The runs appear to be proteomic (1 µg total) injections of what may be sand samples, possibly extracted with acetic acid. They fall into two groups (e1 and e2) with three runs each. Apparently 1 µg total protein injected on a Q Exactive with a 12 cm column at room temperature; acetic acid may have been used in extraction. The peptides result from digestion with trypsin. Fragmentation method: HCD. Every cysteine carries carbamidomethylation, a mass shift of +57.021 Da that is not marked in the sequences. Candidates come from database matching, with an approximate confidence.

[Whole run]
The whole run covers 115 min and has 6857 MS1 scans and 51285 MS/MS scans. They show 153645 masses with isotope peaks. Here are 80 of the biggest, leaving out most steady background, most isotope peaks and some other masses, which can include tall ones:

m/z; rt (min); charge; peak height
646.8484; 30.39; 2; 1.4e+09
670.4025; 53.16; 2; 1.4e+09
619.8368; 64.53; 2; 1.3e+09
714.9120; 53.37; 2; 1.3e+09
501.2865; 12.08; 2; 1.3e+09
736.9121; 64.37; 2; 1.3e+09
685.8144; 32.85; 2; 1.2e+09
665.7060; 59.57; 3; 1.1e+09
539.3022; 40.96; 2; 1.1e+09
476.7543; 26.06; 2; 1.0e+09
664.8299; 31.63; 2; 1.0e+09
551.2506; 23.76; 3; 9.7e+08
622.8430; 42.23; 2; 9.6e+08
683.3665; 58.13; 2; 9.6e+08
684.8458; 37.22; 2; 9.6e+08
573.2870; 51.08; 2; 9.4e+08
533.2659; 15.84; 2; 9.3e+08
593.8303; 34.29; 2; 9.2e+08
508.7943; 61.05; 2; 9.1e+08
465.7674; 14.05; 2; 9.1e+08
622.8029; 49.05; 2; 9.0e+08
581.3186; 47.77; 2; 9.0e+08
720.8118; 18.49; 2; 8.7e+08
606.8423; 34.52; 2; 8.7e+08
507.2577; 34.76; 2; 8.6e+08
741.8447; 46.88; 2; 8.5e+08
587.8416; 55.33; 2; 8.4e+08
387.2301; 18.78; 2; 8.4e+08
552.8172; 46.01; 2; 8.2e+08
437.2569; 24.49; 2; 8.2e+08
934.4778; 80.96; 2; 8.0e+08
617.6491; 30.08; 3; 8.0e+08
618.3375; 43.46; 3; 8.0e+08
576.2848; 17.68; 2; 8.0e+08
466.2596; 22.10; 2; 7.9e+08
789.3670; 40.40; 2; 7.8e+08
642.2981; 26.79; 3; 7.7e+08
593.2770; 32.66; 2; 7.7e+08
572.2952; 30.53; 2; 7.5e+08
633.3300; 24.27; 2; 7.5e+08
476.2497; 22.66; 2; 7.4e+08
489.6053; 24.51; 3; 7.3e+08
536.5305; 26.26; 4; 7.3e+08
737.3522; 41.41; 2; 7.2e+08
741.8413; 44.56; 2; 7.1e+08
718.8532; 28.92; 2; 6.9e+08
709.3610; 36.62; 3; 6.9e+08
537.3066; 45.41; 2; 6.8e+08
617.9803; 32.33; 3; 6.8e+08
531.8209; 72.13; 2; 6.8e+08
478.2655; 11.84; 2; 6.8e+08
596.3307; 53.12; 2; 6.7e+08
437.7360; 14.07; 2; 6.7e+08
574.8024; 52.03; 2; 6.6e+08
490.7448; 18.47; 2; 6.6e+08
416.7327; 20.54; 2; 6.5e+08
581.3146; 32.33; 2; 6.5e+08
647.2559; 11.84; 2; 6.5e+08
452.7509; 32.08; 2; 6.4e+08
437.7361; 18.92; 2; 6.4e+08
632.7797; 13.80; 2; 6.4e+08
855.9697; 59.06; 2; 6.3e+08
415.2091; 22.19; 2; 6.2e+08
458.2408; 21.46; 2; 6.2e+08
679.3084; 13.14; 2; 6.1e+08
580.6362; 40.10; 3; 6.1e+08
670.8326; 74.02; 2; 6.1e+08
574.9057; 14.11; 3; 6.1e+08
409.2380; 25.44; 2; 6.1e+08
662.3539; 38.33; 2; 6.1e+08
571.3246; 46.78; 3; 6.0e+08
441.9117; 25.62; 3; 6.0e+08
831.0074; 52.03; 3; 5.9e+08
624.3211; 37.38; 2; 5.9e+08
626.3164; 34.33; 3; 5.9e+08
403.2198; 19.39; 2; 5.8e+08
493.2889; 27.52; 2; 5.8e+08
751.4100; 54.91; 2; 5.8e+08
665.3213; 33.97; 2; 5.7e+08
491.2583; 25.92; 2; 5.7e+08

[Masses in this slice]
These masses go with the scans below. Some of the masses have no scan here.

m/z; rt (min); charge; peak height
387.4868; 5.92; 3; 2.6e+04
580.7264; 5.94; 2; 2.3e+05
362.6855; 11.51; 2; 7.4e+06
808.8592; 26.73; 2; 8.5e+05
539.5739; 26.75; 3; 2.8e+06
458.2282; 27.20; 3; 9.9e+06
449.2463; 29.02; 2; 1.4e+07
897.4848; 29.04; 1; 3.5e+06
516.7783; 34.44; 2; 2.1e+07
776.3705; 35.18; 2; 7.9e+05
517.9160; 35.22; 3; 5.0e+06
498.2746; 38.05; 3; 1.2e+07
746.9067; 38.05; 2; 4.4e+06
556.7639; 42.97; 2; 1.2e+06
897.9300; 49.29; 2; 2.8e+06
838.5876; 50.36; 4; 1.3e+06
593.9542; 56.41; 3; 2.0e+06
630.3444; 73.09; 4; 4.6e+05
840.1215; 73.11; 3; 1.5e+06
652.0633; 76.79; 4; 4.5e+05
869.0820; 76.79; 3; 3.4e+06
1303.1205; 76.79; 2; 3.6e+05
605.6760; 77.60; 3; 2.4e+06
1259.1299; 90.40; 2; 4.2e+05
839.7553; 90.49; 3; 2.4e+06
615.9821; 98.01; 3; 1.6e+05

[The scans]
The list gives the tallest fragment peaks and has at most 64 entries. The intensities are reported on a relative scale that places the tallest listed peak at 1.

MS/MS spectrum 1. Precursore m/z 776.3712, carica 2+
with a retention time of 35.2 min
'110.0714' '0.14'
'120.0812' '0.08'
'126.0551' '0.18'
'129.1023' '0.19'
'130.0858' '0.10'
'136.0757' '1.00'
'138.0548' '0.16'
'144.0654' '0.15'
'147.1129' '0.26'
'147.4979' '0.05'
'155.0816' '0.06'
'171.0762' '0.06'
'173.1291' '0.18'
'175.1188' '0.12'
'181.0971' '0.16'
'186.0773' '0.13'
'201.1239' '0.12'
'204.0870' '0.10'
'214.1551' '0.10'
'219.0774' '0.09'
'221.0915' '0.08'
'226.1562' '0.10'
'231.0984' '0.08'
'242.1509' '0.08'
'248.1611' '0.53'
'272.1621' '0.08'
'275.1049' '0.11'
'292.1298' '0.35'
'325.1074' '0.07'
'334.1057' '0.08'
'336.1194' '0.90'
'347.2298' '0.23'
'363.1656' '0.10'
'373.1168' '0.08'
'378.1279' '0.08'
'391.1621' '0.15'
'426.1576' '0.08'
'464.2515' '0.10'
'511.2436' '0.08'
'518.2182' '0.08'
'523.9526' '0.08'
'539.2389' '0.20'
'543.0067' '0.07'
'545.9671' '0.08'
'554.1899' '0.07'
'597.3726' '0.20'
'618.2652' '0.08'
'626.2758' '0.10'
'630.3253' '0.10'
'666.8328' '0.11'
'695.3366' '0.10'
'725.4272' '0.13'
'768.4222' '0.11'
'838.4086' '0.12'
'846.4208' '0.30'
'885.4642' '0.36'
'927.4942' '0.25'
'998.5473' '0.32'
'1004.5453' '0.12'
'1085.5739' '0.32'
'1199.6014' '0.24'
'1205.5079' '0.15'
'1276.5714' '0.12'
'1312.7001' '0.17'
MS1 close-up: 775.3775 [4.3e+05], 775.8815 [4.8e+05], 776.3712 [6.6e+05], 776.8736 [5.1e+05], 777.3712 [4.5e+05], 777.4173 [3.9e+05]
Ion assignments: H immonium (110.0714), y1-H2O (129.1023), y1-NH3 (130.0858), Y immonium (136.0757), y1 (147.1129), SI-CO internal (173.1291), SI internal (201.1239), b2 (221.0915), y2 (248.1611), DMS internal (334.1057), b3 (336.1194), y3 (347.2298), CQH internal (426.1576), ICQH internal (539.2389), b5 (554.1899), y5 (597.3726), y6 (725.4272), y7 (885.4642), y8 (998.5473), y9 (1085.5739), y10-NH3 (1199.6014), b10 (1205.5079)
ID: YGDMSICQHLVTK 99%

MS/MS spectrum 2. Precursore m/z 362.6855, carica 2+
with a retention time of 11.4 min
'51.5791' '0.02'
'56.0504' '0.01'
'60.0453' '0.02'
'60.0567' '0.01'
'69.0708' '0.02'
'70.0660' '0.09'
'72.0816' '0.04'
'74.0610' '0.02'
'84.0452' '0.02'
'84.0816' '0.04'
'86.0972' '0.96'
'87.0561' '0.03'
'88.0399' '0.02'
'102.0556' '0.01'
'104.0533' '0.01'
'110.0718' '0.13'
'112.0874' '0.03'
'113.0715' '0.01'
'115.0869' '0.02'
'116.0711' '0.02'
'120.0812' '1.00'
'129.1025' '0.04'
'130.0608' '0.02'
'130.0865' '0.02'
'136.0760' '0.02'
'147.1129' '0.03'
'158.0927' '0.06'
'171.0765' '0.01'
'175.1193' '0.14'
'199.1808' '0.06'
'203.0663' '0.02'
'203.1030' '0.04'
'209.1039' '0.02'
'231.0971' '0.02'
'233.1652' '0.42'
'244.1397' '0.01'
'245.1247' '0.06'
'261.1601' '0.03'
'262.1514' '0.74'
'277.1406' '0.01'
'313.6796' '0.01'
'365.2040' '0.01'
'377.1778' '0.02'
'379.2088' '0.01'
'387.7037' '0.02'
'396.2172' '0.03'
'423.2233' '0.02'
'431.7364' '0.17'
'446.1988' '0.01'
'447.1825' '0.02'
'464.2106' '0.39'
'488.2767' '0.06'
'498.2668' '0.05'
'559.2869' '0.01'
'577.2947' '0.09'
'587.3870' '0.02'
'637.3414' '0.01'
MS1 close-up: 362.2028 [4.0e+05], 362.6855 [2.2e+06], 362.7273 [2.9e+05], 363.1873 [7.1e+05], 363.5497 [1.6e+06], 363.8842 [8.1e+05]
Ion assignments: no ion series assigned
ID: unassigned

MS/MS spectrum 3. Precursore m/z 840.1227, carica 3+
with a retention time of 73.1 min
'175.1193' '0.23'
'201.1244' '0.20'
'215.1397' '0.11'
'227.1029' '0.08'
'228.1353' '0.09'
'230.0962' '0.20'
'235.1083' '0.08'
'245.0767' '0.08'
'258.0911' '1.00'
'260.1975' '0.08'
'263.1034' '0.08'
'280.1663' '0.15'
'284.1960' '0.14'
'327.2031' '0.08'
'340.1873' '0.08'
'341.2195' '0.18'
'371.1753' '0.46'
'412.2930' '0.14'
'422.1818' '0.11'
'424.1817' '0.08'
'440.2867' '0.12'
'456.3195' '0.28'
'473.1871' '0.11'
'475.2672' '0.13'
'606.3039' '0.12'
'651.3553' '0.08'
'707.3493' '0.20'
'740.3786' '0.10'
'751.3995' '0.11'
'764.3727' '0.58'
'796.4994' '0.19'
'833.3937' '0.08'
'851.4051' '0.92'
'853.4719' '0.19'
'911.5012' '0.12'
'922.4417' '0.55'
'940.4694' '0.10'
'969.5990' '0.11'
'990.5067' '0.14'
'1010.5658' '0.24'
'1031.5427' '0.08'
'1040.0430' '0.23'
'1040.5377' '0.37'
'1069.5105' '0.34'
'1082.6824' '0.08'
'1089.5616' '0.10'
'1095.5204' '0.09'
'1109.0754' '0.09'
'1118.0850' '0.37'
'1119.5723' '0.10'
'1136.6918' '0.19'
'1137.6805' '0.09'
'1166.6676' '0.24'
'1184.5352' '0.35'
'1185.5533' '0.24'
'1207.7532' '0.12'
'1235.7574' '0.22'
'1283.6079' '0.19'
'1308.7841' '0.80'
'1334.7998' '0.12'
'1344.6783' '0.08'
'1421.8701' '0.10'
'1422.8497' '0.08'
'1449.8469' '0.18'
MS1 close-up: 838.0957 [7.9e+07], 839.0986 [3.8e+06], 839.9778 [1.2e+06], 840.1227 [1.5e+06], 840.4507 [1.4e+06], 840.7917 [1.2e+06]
Ion assignments: y1 (175.1193), VT internal (201.1244), DF-CO internal (235.1083), DF internal (263.1034), b3 (284.1960), b4 (341.2195), a5 (412.2930), b5 (440.2867), y4 (475.2672), y5 (606.3039), y6 (707.3493), y7 (764.3727), b8 (796.4994), y8-H2O (833.3937), y8 (851.4051), y9 (922.4417), y19^2 (990.5067), y20^2 (1040.0430), y20^2 iso1 (1040.5377), y10 (1069.5105), y21^2 (1089.5616), y22-H2O^2 (1109.0754), y22^2 (1118.0850), b12 (1136.6918), y11 (1184.5352), a13 (1207.7532), b13 (1235.7574), y12 (1283.6079), b14 (1334.7998), b15 (1449.8469)
ID: GLIGVVTRPVSGVVDFASGTMNSVR 99%

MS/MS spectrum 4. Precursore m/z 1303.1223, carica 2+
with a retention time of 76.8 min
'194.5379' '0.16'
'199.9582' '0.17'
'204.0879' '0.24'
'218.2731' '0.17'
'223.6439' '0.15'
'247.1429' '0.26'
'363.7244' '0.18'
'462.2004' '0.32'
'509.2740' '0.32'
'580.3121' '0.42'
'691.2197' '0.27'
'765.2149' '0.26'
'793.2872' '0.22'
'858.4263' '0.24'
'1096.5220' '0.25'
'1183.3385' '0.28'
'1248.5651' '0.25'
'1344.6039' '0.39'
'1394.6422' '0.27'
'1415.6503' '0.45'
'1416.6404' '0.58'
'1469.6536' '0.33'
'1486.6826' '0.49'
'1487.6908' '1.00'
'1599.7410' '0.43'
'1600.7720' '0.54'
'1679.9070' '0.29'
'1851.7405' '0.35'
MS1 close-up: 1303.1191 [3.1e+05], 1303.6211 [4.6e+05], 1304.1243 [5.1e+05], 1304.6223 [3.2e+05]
Ion assignments: b2 (247.1429), FANE internal (462.2004), y4 (509.2740), y5 (580.3121), y9-H2O (1096.5220), y11 (1344.6039), y12 (1415.6503), y13-NH3 (1469.6536), y13 (1486.6826), y14 (1599.7410)
ID: VFANEMNSLIAATEQNYEATNFK 90%

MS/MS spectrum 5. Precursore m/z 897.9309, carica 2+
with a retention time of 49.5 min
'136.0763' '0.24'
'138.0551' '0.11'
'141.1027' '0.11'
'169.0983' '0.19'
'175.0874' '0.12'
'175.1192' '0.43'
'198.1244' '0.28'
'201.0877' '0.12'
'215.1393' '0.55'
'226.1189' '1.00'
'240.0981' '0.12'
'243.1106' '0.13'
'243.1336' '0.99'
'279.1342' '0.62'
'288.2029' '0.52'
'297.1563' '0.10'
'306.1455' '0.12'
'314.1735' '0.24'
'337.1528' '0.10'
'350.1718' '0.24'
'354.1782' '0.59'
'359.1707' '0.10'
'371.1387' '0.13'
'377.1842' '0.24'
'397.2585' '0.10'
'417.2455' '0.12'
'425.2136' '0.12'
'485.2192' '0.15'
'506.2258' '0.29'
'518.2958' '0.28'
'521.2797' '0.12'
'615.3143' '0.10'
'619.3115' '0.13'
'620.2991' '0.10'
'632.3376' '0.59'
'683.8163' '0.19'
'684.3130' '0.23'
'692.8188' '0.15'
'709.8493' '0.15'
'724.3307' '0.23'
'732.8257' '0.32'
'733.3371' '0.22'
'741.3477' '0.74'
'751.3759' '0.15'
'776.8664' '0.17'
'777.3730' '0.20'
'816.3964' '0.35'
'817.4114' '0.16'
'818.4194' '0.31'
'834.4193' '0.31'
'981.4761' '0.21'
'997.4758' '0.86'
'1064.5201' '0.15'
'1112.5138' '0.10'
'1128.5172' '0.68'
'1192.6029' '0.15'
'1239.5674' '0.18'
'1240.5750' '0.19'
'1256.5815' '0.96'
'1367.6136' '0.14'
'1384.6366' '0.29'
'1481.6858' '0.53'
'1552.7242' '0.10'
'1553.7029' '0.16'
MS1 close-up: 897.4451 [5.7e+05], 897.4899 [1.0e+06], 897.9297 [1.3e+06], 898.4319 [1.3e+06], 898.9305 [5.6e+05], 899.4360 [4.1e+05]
Ion assignments: Y immonium (136.0763), AP-CO internal (141.1027), AP internal (169.0983), y1 (175.1192), PQ-CO internal (198.1244), EA internal (201.0877), a2 (215.1393), PQ internal (226.1189), b2 (243.1336), y2 (288.2029), APQ internal (297.1563), b3 (314.1735), PQQ internal (354.1782), y3 (417.2455), APQQ internal (425.2136), y4 (518.2958), b5-H2O (521.2797), y5-NH3 (615.3143), y5 (632.3376), y10-H2O^2 (683.8163), y10-NH3^2 (684.3130), y10^2 (692.8188), y11-NH3^2 (732.8257), y11^2 (741.3477), y12^2 (776.8664), y12^2 iso1 (777.3730), y6 (818.4194), y7 (981.4761), y8-CH4SO (1064.5201), y8 (1128.5172), y9-NH3 (1239.5674), y9-NH3 iso1 (1240.5750), y9 (1256.5815), y10-NH3 (1367.6136), y10 (1384.6366), y11 (1481.6858), y12 (1552.7242)
ID: LEAPQQM[Oxidation]YWNTELR 90%; LEAPQQMYW[Oxidation]NTELR 10%
Too few site-determining ions to place the modification firmly.

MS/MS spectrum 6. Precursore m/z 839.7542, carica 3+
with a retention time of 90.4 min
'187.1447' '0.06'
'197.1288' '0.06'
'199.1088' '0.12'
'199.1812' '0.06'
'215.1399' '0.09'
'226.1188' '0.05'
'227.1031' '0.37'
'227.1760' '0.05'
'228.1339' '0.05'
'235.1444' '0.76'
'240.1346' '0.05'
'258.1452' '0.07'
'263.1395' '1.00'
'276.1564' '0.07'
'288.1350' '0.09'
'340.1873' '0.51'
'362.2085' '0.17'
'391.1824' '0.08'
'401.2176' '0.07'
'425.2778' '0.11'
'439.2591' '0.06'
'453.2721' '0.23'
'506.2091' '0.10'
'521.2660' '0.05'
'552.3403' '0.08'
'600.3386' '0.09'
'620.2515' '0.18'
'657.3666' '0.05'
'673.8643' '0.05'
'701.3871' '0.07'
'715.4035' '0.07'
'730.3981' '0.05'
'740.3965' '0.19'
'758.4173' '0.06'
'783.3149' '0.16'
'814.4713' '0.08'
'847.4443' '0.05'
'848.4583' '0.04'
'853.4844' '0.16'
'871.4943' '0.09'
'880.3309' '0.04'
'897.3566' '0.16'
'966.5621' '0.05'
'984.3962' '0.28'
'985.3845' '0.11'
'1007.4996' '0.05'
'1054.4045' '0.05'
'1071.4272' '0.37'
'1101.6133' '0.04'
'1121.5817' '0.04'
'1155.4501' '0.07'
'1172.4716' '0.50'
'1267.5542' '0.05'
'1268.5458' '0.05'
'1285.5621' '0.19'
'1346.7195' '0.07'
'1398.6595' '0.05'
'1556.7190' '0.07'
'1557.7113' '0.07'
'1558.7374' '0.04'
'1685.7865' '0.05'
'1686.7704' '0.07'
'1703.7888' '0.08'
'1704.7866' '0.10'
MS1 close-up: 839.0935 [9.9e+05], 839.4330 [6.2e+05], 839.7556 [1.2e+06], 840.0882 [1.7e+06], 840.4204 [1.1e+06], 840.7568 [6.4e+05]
Ion assignments: TL-CO internal (187.1447), VP internal (197.1288), PE-CO internal (199.1088), LI-CO internal (199.1812), TL internal (215.1399), PE internal (227.1031), LI internal (227.1760), a2 (235.1444), y2-H2O (258.1452), b2 (263.1395), y2 (276.1564), PEL internal (340.1873), b3 (362.2085), y3 (391.1824), VPEL internal (439.2591), PELI internal (453.2721), y4 (506.2091), PELIF internal (600.3386), y5 (620.2515), PELIFG internal (657.3666), b6 (701.3871), y6 (783.3149), b7 (814.4713), y7-NH3 (880.3309), y7 (897.3566), y8 (984.3962), y9-NH3 (1054.4045), y9 (1071.4272), b10-H2O (1101.6133), y10-NH3 (1155.4501), y10 (1172.4716), y11-H2O (1267.5542), y11-NH3 (1268.5458), y11 (1285.5621), y12 (1398.6595), y14 (1556.7190), y14 iso1 (1557.7113), y15-H2O (1685.7865), y15-NH3 (1686.7704), y15 (1703.7888), y15 iso1 (1704.7866)
ID: VYVPELIFGTLLTSSNYNDDEK 99%

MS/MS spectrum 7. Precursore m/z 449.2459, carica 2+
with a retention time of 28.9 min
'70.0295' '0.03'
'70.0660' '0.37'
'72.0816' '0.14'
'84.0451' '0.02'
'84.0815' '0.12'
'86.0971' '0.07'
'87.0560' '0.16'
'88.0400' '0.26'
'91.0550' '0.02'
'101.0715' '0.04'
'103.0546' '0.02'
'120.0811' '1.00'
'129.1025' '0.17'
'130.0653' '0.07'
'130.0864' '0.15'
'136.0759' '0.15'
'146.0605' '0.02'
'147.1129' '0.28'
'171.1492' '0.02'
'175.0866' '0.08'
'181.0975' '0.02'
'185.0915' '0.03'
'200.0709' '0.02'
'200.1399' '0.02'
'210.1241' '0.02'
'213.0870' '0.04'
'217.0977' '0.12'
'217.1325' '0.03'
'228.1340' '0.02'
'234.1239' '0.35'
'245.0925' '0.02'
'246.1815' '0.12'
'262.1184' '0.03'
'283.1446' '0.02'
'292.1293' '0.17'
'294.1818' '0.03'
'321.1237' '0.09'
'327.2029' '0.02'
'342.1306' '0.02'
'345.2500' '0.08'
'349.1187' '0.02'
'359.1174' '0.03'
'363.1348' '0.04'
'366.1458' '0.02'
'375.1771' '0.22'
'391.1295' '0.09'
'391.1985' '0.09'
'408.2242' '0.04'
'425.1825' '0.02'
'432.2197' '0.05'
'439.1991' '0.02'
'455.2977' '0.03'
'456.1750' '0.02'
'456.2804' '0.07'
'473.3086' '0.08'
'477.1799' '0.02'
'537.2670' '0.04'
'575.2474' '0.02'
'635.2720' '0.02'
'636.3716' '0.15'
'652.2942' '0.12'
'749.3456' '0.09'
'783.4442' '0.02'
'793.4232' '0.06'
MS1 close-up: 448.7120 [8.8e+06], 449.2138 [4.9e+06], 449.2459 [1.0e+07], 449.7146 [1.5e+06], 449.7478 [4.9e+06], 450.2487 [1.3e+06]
Ion assignments: V immonium (72.0816), Q-NH3 immonium (84.0451), K-NH3 immonium (84.0815), a1 (87.0560), Q immonium (101.0715), F immonium (120.0811), y1-H2O (129.1025), y1-NH3 (130.0864), Y immonium (136.0759), y1 (147.1129), QV-CO internal (200.1399), QV internal (228.1340), a2 (234.1239), b2-NH3 (245.0925), y2 (246.1815), b2 (262.1184), YQ internal (292.1293), QVV internal (327.2029), y3 (345.2500), YQV internal (391.1985), b3 (425.1825), FYQ internal (439.1991), y4-H2O (455.2977), y4-NH3 (456.2804), y4 (473.3086), y5 (636.3716), y6 (783.4442)
ID: NFYQVVK 99%

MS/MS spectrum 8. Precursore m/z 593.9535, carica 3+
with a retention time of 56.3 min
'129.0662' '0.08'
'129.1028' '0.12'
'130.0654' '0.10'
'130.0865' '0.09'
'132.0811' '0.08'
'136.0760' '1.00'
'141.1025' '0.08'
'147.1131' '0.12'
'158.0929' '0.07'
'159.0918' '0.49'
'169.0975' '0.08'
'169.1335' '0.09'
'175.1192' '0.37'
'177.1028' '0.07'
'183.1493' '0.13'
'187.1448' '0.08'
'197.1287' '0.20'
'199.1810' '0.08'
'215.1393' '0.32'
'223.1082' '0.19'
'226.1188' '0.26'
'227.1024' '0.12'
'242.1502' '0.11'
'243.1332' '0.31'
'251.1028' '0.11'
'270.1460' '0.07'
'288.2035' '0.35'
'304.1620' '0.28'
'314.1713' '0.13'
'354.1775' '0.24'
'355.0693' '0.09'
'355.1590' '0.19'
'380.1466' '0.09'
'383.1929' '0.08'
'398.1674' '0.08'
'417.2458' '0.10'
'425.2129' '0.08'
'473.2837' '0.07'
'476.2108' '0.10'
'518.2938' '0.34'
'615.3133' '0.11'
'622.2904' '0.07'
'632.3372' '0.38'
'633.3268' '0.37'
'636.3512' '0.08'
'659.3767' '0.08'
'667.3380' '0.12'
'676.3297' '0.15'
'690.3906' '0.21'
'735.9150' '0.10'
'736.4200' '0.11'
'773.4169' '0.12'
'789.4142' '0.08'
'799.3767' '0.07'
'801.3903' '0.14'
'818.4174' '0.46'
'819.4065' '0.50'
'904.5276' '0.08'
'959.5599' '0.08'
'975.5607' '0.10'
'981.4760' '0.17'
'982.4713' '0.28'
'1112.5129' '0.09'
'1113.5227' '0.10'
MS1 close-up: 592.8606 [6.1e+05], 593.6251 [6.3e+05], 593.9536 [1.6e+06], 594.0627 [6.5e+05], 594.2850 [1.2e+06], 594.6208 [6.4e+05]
Ion assignments: Y immonium (136.0760), AP-CO internal (141.1025), y1-NH3 (158.0929), W immonium (159.0918), AP internal (169.0975), y1 (175.1192), a2 (215.1393), PQ internal (226.1188), b2 (243.1332), y2 (288.2035), b3 (314.1713), PQQ internal (354.1775), y3 (417.2458), APQQ internal (425.2129), y4 (518.2938), y5-NH3 (615.3133), y5 (632.3372), b6 (667.3380), y6-NH3 (801.3903), y6 (818.4174), y7 (981.4760), y7 iso1 (982.4713), y8 (1112.5129), y8 iso1 (1113.5227)
ID: LEAPQQMYWNTELR selected as M+1 35%; LEAPQQ[Deamidated]MYWNTELR 25%; LEAPQ[Deamidated]QMYWNTELR 20%

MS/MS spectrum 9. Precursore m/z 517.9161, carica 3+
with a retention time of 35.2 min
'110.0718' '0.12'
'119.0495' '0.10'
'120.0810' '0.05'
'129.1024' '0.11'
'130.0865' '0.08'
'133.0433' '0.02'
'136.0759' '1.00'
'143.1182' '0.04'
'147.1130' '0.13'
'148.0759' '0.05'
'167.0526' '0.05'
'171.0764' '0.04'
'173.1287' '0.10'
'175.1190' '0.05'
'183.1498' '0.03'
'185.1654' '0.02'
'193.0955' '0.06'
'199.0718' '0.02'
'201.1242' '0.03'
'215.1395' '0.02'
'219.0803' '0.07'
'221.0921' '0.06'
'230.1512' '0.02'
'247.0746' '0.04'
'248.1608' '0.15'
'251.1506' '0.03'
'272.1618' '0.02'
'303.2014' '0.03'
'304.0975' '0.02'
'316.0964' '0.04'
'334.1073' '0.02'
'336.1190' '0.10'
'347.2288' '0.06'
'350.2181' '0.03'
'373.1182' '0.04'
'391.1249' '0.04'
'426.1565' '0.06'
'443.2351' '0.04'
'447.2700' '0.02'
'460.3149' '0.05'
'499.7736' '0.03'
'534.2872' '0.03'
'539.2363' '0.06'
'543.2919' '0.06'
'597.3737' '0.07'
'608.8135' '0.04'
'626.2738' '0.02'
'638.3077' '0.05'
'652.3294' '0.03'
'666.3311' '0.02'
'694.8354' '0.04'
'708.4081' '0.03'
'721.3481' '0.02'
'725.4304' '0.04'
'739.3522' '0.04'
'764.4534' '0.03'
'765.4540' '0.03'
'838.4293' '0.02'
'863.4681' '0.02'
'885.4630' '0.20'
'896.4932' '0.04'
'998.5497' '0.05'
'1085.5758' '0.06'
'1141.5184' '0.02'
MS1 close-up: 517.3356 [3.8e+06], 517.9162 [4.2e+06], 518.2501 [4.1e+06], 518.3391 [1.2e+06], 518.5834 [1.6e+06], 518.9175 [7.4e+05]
The same neutral mass as scan 1, in a different charge state and at about the same time. Recurring here: scan 1's y1, y2, y3, y5, y6, y7, y8 and y9.
Ion assignments: H immonium (110.0718), y1-H2O (129.1024), y1-NH3 (130.0865), C(cam) immonium (133.0433), Y immonium (136.0759), y1 (147.1130), SI-CO internal (173.1287), a2 (193.0955), SI internal (201.1242), MS internal (219.0803), b2 (221.0921), y2-H2O (230.1512), DM internal (247.0746), y2 (248.1608), HL internal (251.1506), GDM internal (304.0975), DMS-H2O internal (316.0964), DMS internal (334.1073), b3 (336.1190), y3 (347.2288), HLV internal (350.2181), CQH internal (426.1565), y7^2 (443.2351), y4 (460.3149), y8^2 (499.7736), y9-H2O^2 (534.2872), ICQH internal (539.2363), y9^2 (543.2919), y5 (597.3737), y10^2 (608.8135), y11^2 (666.3311), y12^2 (694.8354), y6-NH3 (708.4081), y6 (725.4304), y7 (885.4630), y8 (998.5497), y9 (1085.5758)
ID: YGDMSICQHLVTK 99%

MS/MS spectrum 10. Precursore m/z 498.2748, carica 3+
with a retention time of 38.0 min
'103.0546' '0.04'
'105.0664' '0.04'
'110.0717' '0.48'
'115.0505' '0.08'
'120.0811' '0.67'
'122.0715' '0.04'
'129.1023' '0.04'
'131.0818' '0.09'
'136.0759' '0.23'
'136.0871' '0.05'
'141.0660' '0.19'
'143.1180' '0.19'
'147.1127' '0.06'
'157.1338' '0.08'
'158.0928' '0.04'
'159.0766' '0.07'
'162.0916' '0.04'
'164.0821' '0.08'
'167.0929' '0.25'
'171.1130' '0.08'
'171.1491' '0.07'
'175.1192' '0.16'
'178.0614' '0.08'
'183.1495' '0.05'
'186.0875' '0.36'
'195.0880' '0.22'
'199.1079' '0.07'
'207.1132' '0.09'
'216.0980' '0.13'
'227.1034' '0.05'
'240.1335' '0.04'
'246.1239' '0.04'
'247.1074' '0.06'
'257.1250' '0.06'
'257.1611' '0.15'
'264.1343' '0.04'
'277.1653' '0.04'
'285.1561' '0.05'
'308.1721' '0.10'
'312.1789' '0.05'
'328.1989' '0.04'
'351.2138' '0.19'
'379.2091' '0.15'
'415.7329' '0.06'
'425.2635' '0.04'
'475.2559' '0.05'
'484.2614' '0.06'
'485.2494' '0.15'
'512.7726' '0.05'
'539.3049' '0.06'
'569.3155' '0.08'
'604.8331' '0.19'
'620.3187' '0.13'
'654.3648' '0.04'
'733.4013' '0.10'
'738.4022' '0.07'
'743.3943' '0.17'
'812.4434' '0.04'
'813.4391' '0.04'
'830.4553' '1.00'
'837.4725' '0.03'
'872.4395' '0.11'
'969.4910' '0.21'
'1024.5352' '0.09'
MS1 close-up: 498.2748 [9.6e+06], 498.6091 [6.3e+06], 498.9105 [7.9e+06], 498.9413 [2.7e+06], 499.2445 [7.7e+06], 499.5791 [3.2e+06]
Ion assignments: H immonium (110.0717), b2 (115.0505), a3 (158.0928), y1 (175.1192), b3 (186.0875), a4 (257.1611), b4 (285.1561), IGH internal (308.1721), y3-NH3 (328.1989), AIGH internal (379.2091), y8^2 (415.7329), y9-H2O^2 (475.2559), y9^2 (484.2614), y10^2 (512.7726), y11^2 (569.3155), y12^2 (604.8331), y6 (620.3187), y13^2 (654.3648), y7 (733.4013), y8-H2O (812.4434), y8 (830.4553), y10 (1024.5352)
ID: GGAVAIGHPLGMSGLR 99%
Apparently also in the isolation window: FSQYPEGFNLHR (3+), giving y2 (312.1789), y3 (425.2635), y4 (539.3049), y6 (743.3943), y7 (872.4395), y8 (969.4910)

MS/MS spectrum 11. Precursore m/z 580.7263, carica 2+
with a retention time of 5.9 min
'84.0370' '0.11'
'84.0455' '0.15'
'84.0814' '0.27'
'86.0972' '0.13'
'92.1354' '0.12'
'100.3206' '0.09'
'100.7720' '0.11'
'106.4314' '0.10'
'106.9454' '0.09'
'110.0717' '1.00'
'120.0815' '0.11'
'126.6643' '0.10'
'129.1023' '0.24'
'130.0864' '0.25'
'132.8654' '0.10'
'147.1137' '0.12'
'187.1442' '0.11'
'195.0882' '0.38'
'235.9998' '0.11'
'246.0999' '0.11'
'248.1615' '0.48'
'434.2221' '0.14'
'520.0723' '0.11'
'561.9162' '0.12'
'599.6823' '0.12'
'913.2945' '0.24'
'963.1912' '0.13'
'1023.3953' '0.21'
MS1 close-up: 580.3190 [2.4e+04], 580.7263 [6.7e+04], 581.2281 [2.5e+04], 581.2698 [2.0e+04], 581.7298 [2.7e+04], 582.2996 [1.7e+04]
Ion assignments: E-H2O immonium (84.0455), K-NH3 immonium (84.0814), H immonium (110.0717), y1-H2O (129.1023), y1-NH3 (130.0864), y1 (147.1137), b2 (195.0882), y2 (248.1615), y4 (434.2221), b8 (913.2945), y9 (1023.3953)
ID: HGCCPDGETK 99%

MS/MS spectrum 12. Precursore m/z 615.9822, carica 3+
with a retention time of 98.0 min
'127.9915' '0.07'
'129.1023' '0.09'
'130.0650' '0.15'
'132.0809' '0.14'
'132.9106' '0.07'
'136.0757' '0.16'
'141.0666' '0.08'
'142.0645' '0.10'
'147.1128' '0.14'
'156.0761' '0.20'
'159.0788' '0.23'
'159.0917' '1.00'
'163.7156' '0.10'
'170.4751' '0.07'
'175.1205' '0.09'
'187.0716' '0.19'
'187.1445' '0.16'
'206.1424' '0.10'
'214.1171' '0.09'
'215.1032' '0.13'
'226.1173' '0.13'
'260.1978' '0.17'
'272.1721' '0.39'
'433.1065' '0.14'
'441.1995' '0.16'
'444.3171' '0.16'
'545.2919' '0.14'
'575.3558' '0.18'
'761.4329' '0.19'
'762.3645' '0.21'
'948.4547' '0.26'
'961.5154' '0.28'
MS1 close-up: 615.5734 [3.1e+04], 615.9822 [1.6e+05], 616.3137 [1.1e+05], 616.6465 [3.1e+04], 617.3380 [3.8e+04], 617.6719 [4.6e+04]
Ion assignments: y1-H2O (129.1023), y1 (147.1128), a2 (159.0788), W immonium (159.0917), b2 (187.0716), y3^2 (187.1445), NV internal (214.1171), y2 (260.1978), y4 (444.3171), y5 (575.3558), y6 (761.4329), y8 (961.5154)
ID: GENVEGLWAEWMALIK 99%

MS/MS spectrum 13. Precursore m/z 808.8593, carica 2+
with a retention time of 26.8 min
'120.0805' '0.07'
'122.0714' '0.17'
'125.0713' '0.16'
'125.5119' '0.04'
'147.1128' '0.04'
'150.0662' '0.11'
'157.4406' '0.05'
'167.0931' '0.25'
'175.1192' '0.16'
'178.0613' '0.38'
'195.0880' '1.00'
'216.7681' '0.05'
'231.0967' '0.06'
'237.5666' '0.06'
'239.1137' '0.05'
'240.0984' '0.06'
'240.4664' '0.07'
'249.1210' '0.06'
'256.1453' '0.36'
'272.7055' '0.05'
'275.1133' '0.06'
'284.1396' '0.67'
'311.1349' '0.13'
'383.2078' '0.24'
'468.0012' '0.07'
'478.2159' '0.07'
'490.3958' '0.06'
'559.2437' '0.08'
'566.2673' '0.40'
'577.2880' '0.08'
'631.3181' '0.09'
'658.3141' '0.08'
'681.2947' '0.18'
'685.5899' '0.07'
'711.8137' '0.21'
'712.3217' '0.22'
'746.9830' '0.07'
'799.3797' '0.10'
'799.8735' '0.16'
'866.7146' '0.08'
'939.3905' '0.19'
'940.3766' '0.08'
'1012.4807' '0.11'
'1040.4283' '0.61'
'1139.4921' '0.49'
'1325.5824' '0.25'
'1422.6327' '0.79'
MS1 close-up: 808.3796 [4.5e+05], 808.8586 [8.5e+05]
Ion assignments: a2 (167.0931), y1 (175.1192), b2 (195.0880), TE internal (231.0967), PW-CO internal (256.1453), PW internal (284.1396), PWV internal (383.2078), b4 (478.2159), y4 (566.2673), b5 (577.2880), y5 (681.2947), y11^2 (711.8137), y11^2 iso1 (712.3217), y7 (939.3905), y8 (1040.4283), y9 (1139.4921), y10 (1325.5824), y11 (1422.6327)
ID: GHPWVTEEDYNNR 99%

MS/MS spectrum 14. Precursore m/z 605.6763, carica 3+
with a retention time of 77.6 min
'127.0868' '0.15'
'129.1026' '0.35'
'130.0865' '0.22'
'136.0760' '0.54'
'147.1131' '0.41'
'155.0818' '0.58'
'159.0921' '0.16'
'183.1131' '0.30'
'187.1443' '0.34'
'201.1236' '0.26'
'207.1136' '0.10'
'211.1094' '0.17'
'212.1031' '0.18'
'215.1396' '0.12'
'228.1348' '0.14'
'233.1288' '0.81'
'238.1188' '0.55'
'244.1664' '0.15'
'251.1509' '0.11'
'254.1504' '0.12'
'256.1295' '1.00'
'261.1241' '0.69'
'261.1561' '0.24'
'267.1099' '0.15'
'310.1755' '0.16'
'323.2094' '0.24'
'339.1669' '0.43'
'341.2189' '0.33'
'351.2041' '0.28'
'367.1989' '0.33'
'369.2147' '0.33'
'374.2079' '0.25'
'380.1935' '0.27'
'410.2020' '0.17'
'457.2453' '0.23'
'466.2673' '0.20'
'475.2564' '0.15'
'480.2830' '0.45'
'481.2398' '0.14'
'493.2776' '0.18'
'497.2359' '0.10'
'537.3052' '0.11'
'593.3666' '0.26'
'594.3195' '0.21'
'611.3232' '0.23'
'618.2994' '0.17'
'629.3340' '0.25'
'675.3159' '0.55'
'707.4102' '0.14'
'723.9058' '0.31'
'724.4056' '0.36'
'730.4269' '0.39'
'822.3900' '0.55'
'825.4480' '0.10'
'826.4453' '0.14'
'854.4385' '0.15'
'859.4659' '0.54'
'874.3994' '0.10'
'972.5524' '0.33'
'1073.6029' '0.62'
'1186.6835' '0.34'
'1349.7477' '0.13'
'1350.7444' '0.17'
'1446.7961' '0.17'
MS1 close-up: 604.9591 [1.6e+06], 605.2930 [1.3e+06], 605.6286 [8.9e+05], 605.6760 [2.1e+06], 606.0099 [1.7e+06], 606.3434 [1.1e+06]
Ion assignments: a2 (127.0868), y1-H2O (129.1026), y1-NH3 (130.0865), Y immonium (136.0760), y1 (147.1131), b2 (155.0818), TL-CO internal (187.1443), TL internal (215.1396), a3 (228.1348), PY-CO internal (233.1288), b3-H2O (238.1188), HI internal (251.1509), b3 (256.1295), PY internal (261.1241), EH internal (267.1099), y2 (310.1755), a4 (341.2189), b4-H2O (351.2041), y3 (367.1989), b4 (369.2147), LPY internal (374.2079), IEH internal (380.1935), b5 (466.2673), TLPY internal (475.2564), y4 (480.2830), TIEH internal (481.2398), IEHI internal (493.2776), y9^2 (537.3052), y5 (593.3666), b6-H2O (611.3232), b6 (629.3340), y12^2 (723.9058), b7-H2O (724.4056), y6 (730.4269), b8-H2O (825.4480), y7 (859.4659), y8 (972.5524), y9 (1073.6029), y10 (1186.6835), y11 (1349.7477), y11 iso1 (1350.7444), y12 (1446.7961)
ID: PGTLPYLTIEHILGYK 99%

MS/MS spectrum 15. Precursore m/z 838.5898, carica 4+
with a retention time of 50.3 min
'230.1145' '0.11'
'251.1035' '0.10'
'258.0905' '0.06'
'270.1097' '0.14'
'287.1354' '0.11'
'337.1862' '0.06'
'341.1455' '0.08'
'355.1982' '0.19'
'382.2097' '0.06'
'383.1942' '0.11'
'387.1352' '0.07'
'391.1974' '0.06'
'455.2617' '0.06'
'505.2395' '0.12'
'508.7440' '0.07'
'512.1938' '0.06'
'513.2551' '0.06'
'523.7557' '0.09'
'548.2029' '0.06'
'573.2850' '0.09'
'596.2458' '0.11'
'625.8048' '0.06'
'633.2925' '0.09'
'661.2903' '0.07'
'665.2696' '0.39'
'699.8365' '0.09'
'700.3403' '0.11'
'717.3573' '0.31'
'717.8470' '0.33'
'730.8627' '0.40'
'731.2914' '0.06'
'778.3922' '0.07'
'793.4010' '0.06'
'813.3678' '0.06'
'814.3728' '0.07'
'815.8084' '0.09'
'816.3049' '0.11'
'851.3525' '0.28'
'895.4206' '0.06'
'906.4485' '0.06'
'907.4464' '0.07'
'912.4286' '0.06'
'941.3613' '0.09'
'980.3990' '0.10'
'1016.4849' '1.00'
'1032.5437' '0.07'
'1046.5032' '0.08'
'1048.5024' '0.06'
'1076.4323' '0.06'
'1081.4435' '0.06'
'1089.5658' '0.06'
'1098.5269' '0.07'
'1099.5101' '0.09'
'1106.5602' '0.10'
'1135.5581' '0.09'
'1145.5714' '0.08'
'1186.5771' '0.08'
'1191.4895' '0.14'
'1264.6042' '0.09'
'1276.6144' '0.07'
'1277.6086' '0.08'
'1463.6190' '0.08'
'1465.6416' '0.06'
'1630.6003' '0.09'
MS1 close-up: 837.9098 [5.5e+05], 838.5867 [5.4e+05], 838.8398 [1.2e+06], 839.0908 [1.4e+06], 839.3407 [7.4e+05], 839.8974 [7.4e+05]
Ion assignments: b3 (230.1145), y2-NH3 (287.1354), EPN internal (341.1455), b5-H2O (382.2097), PCE internal (387.1352), y3 (391.1974), y4 (505.2395), HNME internal (512.1938), b6-H2O (513.2551), y9^2 (596.2458), y5 (665.2696), y6 (851.3525), y7 (980.3990), y8-H2O (1076.4323), y9 (1191.4895)
ID: TAGIGMPCETDQDCIHNMEPNEWCNSER 90%

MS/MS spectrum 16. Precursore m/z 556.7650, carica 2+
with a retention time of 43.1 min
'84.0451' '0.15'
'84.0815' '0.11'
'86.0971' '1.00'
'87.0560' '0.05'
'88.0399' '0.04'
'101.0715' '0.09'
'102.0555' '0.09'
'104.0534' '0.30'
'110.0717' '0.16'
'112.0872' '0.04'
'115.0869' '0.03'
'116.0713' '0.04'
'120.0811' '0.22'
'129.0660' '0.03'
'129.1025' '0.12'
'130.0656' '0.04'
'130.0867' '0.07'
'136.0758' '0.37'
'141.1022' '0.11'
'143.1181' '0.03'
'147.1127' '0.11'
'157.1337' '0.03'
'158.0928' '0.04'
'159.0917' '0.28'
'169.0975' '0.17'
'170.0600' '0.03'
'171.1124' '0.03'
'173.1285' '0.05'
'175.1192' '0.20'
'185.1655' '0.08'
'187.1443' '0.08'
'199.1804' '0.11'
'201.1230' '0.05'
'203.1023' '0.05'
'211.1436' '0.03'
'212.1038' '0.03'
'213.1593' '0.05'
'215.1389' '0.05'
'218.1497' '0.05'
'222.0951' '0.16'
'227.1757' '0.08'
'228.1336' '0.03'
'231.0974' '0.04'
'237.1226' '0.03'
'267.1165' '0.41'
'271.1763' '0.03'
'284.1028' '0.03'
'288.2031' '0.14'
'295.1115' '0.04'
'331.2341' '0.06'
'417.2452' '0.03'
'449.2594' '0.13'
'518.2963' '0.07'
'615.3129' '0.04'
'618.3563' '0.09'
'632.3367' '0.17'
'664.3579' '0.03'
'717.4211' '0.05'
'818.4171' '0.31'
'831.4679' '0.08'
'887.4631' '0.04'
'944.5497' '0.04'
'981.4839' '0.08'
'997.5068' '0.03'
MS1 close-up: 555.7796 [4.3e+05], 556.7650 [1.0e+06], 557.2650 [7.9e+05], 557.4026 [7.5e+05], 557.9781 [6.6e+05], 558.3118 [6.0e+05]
Relative to scan 5, the neutral mass is about 682.33 Da lighter. The peaks in common include that scan's y1, y2, y3, y4, y5, y6 and y7.
Ion assignments: E-H2O immonium (84.0451), L/I immonium (86.0971), N immonium (87.0560), E immonium (102.0555), M immonium (104.0534), R-NH3 immonium (112.0872), Y immonium (136.0758), y1-NH3 (158.0928), W immonium (159.0917), y1 (175.1192), TE-CO internal (203.1023), TE internal (231.0974), a2 (267.1165), y2-NH3 (271.1763), y2 (288.2031), b2 (295.1115), y3 (417.2452), y4 (518.2963), y5-NH3 (615.3129), y5 (632.3367), y6 (818.4171), y7 (981.4839)
ID: MYWNTELR 99%

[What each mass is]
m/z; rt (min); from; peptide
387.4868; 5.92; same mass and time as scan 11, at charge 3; HGCCPDGETK
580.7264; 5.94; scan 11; HGCCPDGETK
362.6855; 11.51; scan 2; unassigned
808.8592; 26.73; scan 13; GHPWVTEEDYNNR
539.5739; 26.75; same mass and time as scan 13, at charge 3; GHPWVTEEDYNNR
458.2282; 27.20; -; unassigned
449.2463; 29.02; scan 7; NFYQVVK
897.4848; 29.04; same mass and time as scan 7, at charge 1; NFYQVVK
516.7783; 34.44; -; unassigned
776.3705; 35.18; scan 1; YGDMSICQHLVTK
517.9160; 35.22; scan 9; YGDMSICQHLVTK
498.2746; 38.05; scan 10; GGAVAIGHPLGMSGLR
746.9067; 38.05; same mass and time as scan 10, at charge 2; GGAVAIGHPLGMSGLR
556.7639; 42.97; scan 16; MYWNTELR
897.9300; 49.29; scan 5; LEAPQQM[Oxidation]YWNTELR (site uncertain)
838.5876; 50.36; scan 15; TAGIGMPCETDQDCIHNMEPNEWCNSER
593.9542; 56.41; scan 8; LEAPQQMYWNTELR selected as M+1 (only a guess)
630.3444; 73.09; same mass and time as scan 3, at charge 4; GLIGVVTRPVSGVVDFASGTMNSVR
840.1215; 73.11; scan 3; GLIGVVTRPVSGVVDFASGTMNSVR
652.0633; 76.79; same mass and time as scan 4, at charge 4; VFANEMNSLIAATEQNYEATNFK
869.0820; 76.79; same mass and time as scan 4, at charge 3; VFANEMNSLIAATEQNYEATNFK
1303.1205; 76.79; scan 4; VFANEMNSLIAATEQNYEATNFK
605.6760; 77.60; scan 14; PGTLPYLTIEHILGYK
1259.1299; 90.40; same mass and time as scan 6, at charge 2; VYVPELIFGTLLTSSNYNDDEK
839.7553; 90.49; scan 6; VYVPELIFGTLLTSSNYNDDEK
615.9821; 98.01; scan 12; GENVEGLWAEWMALIK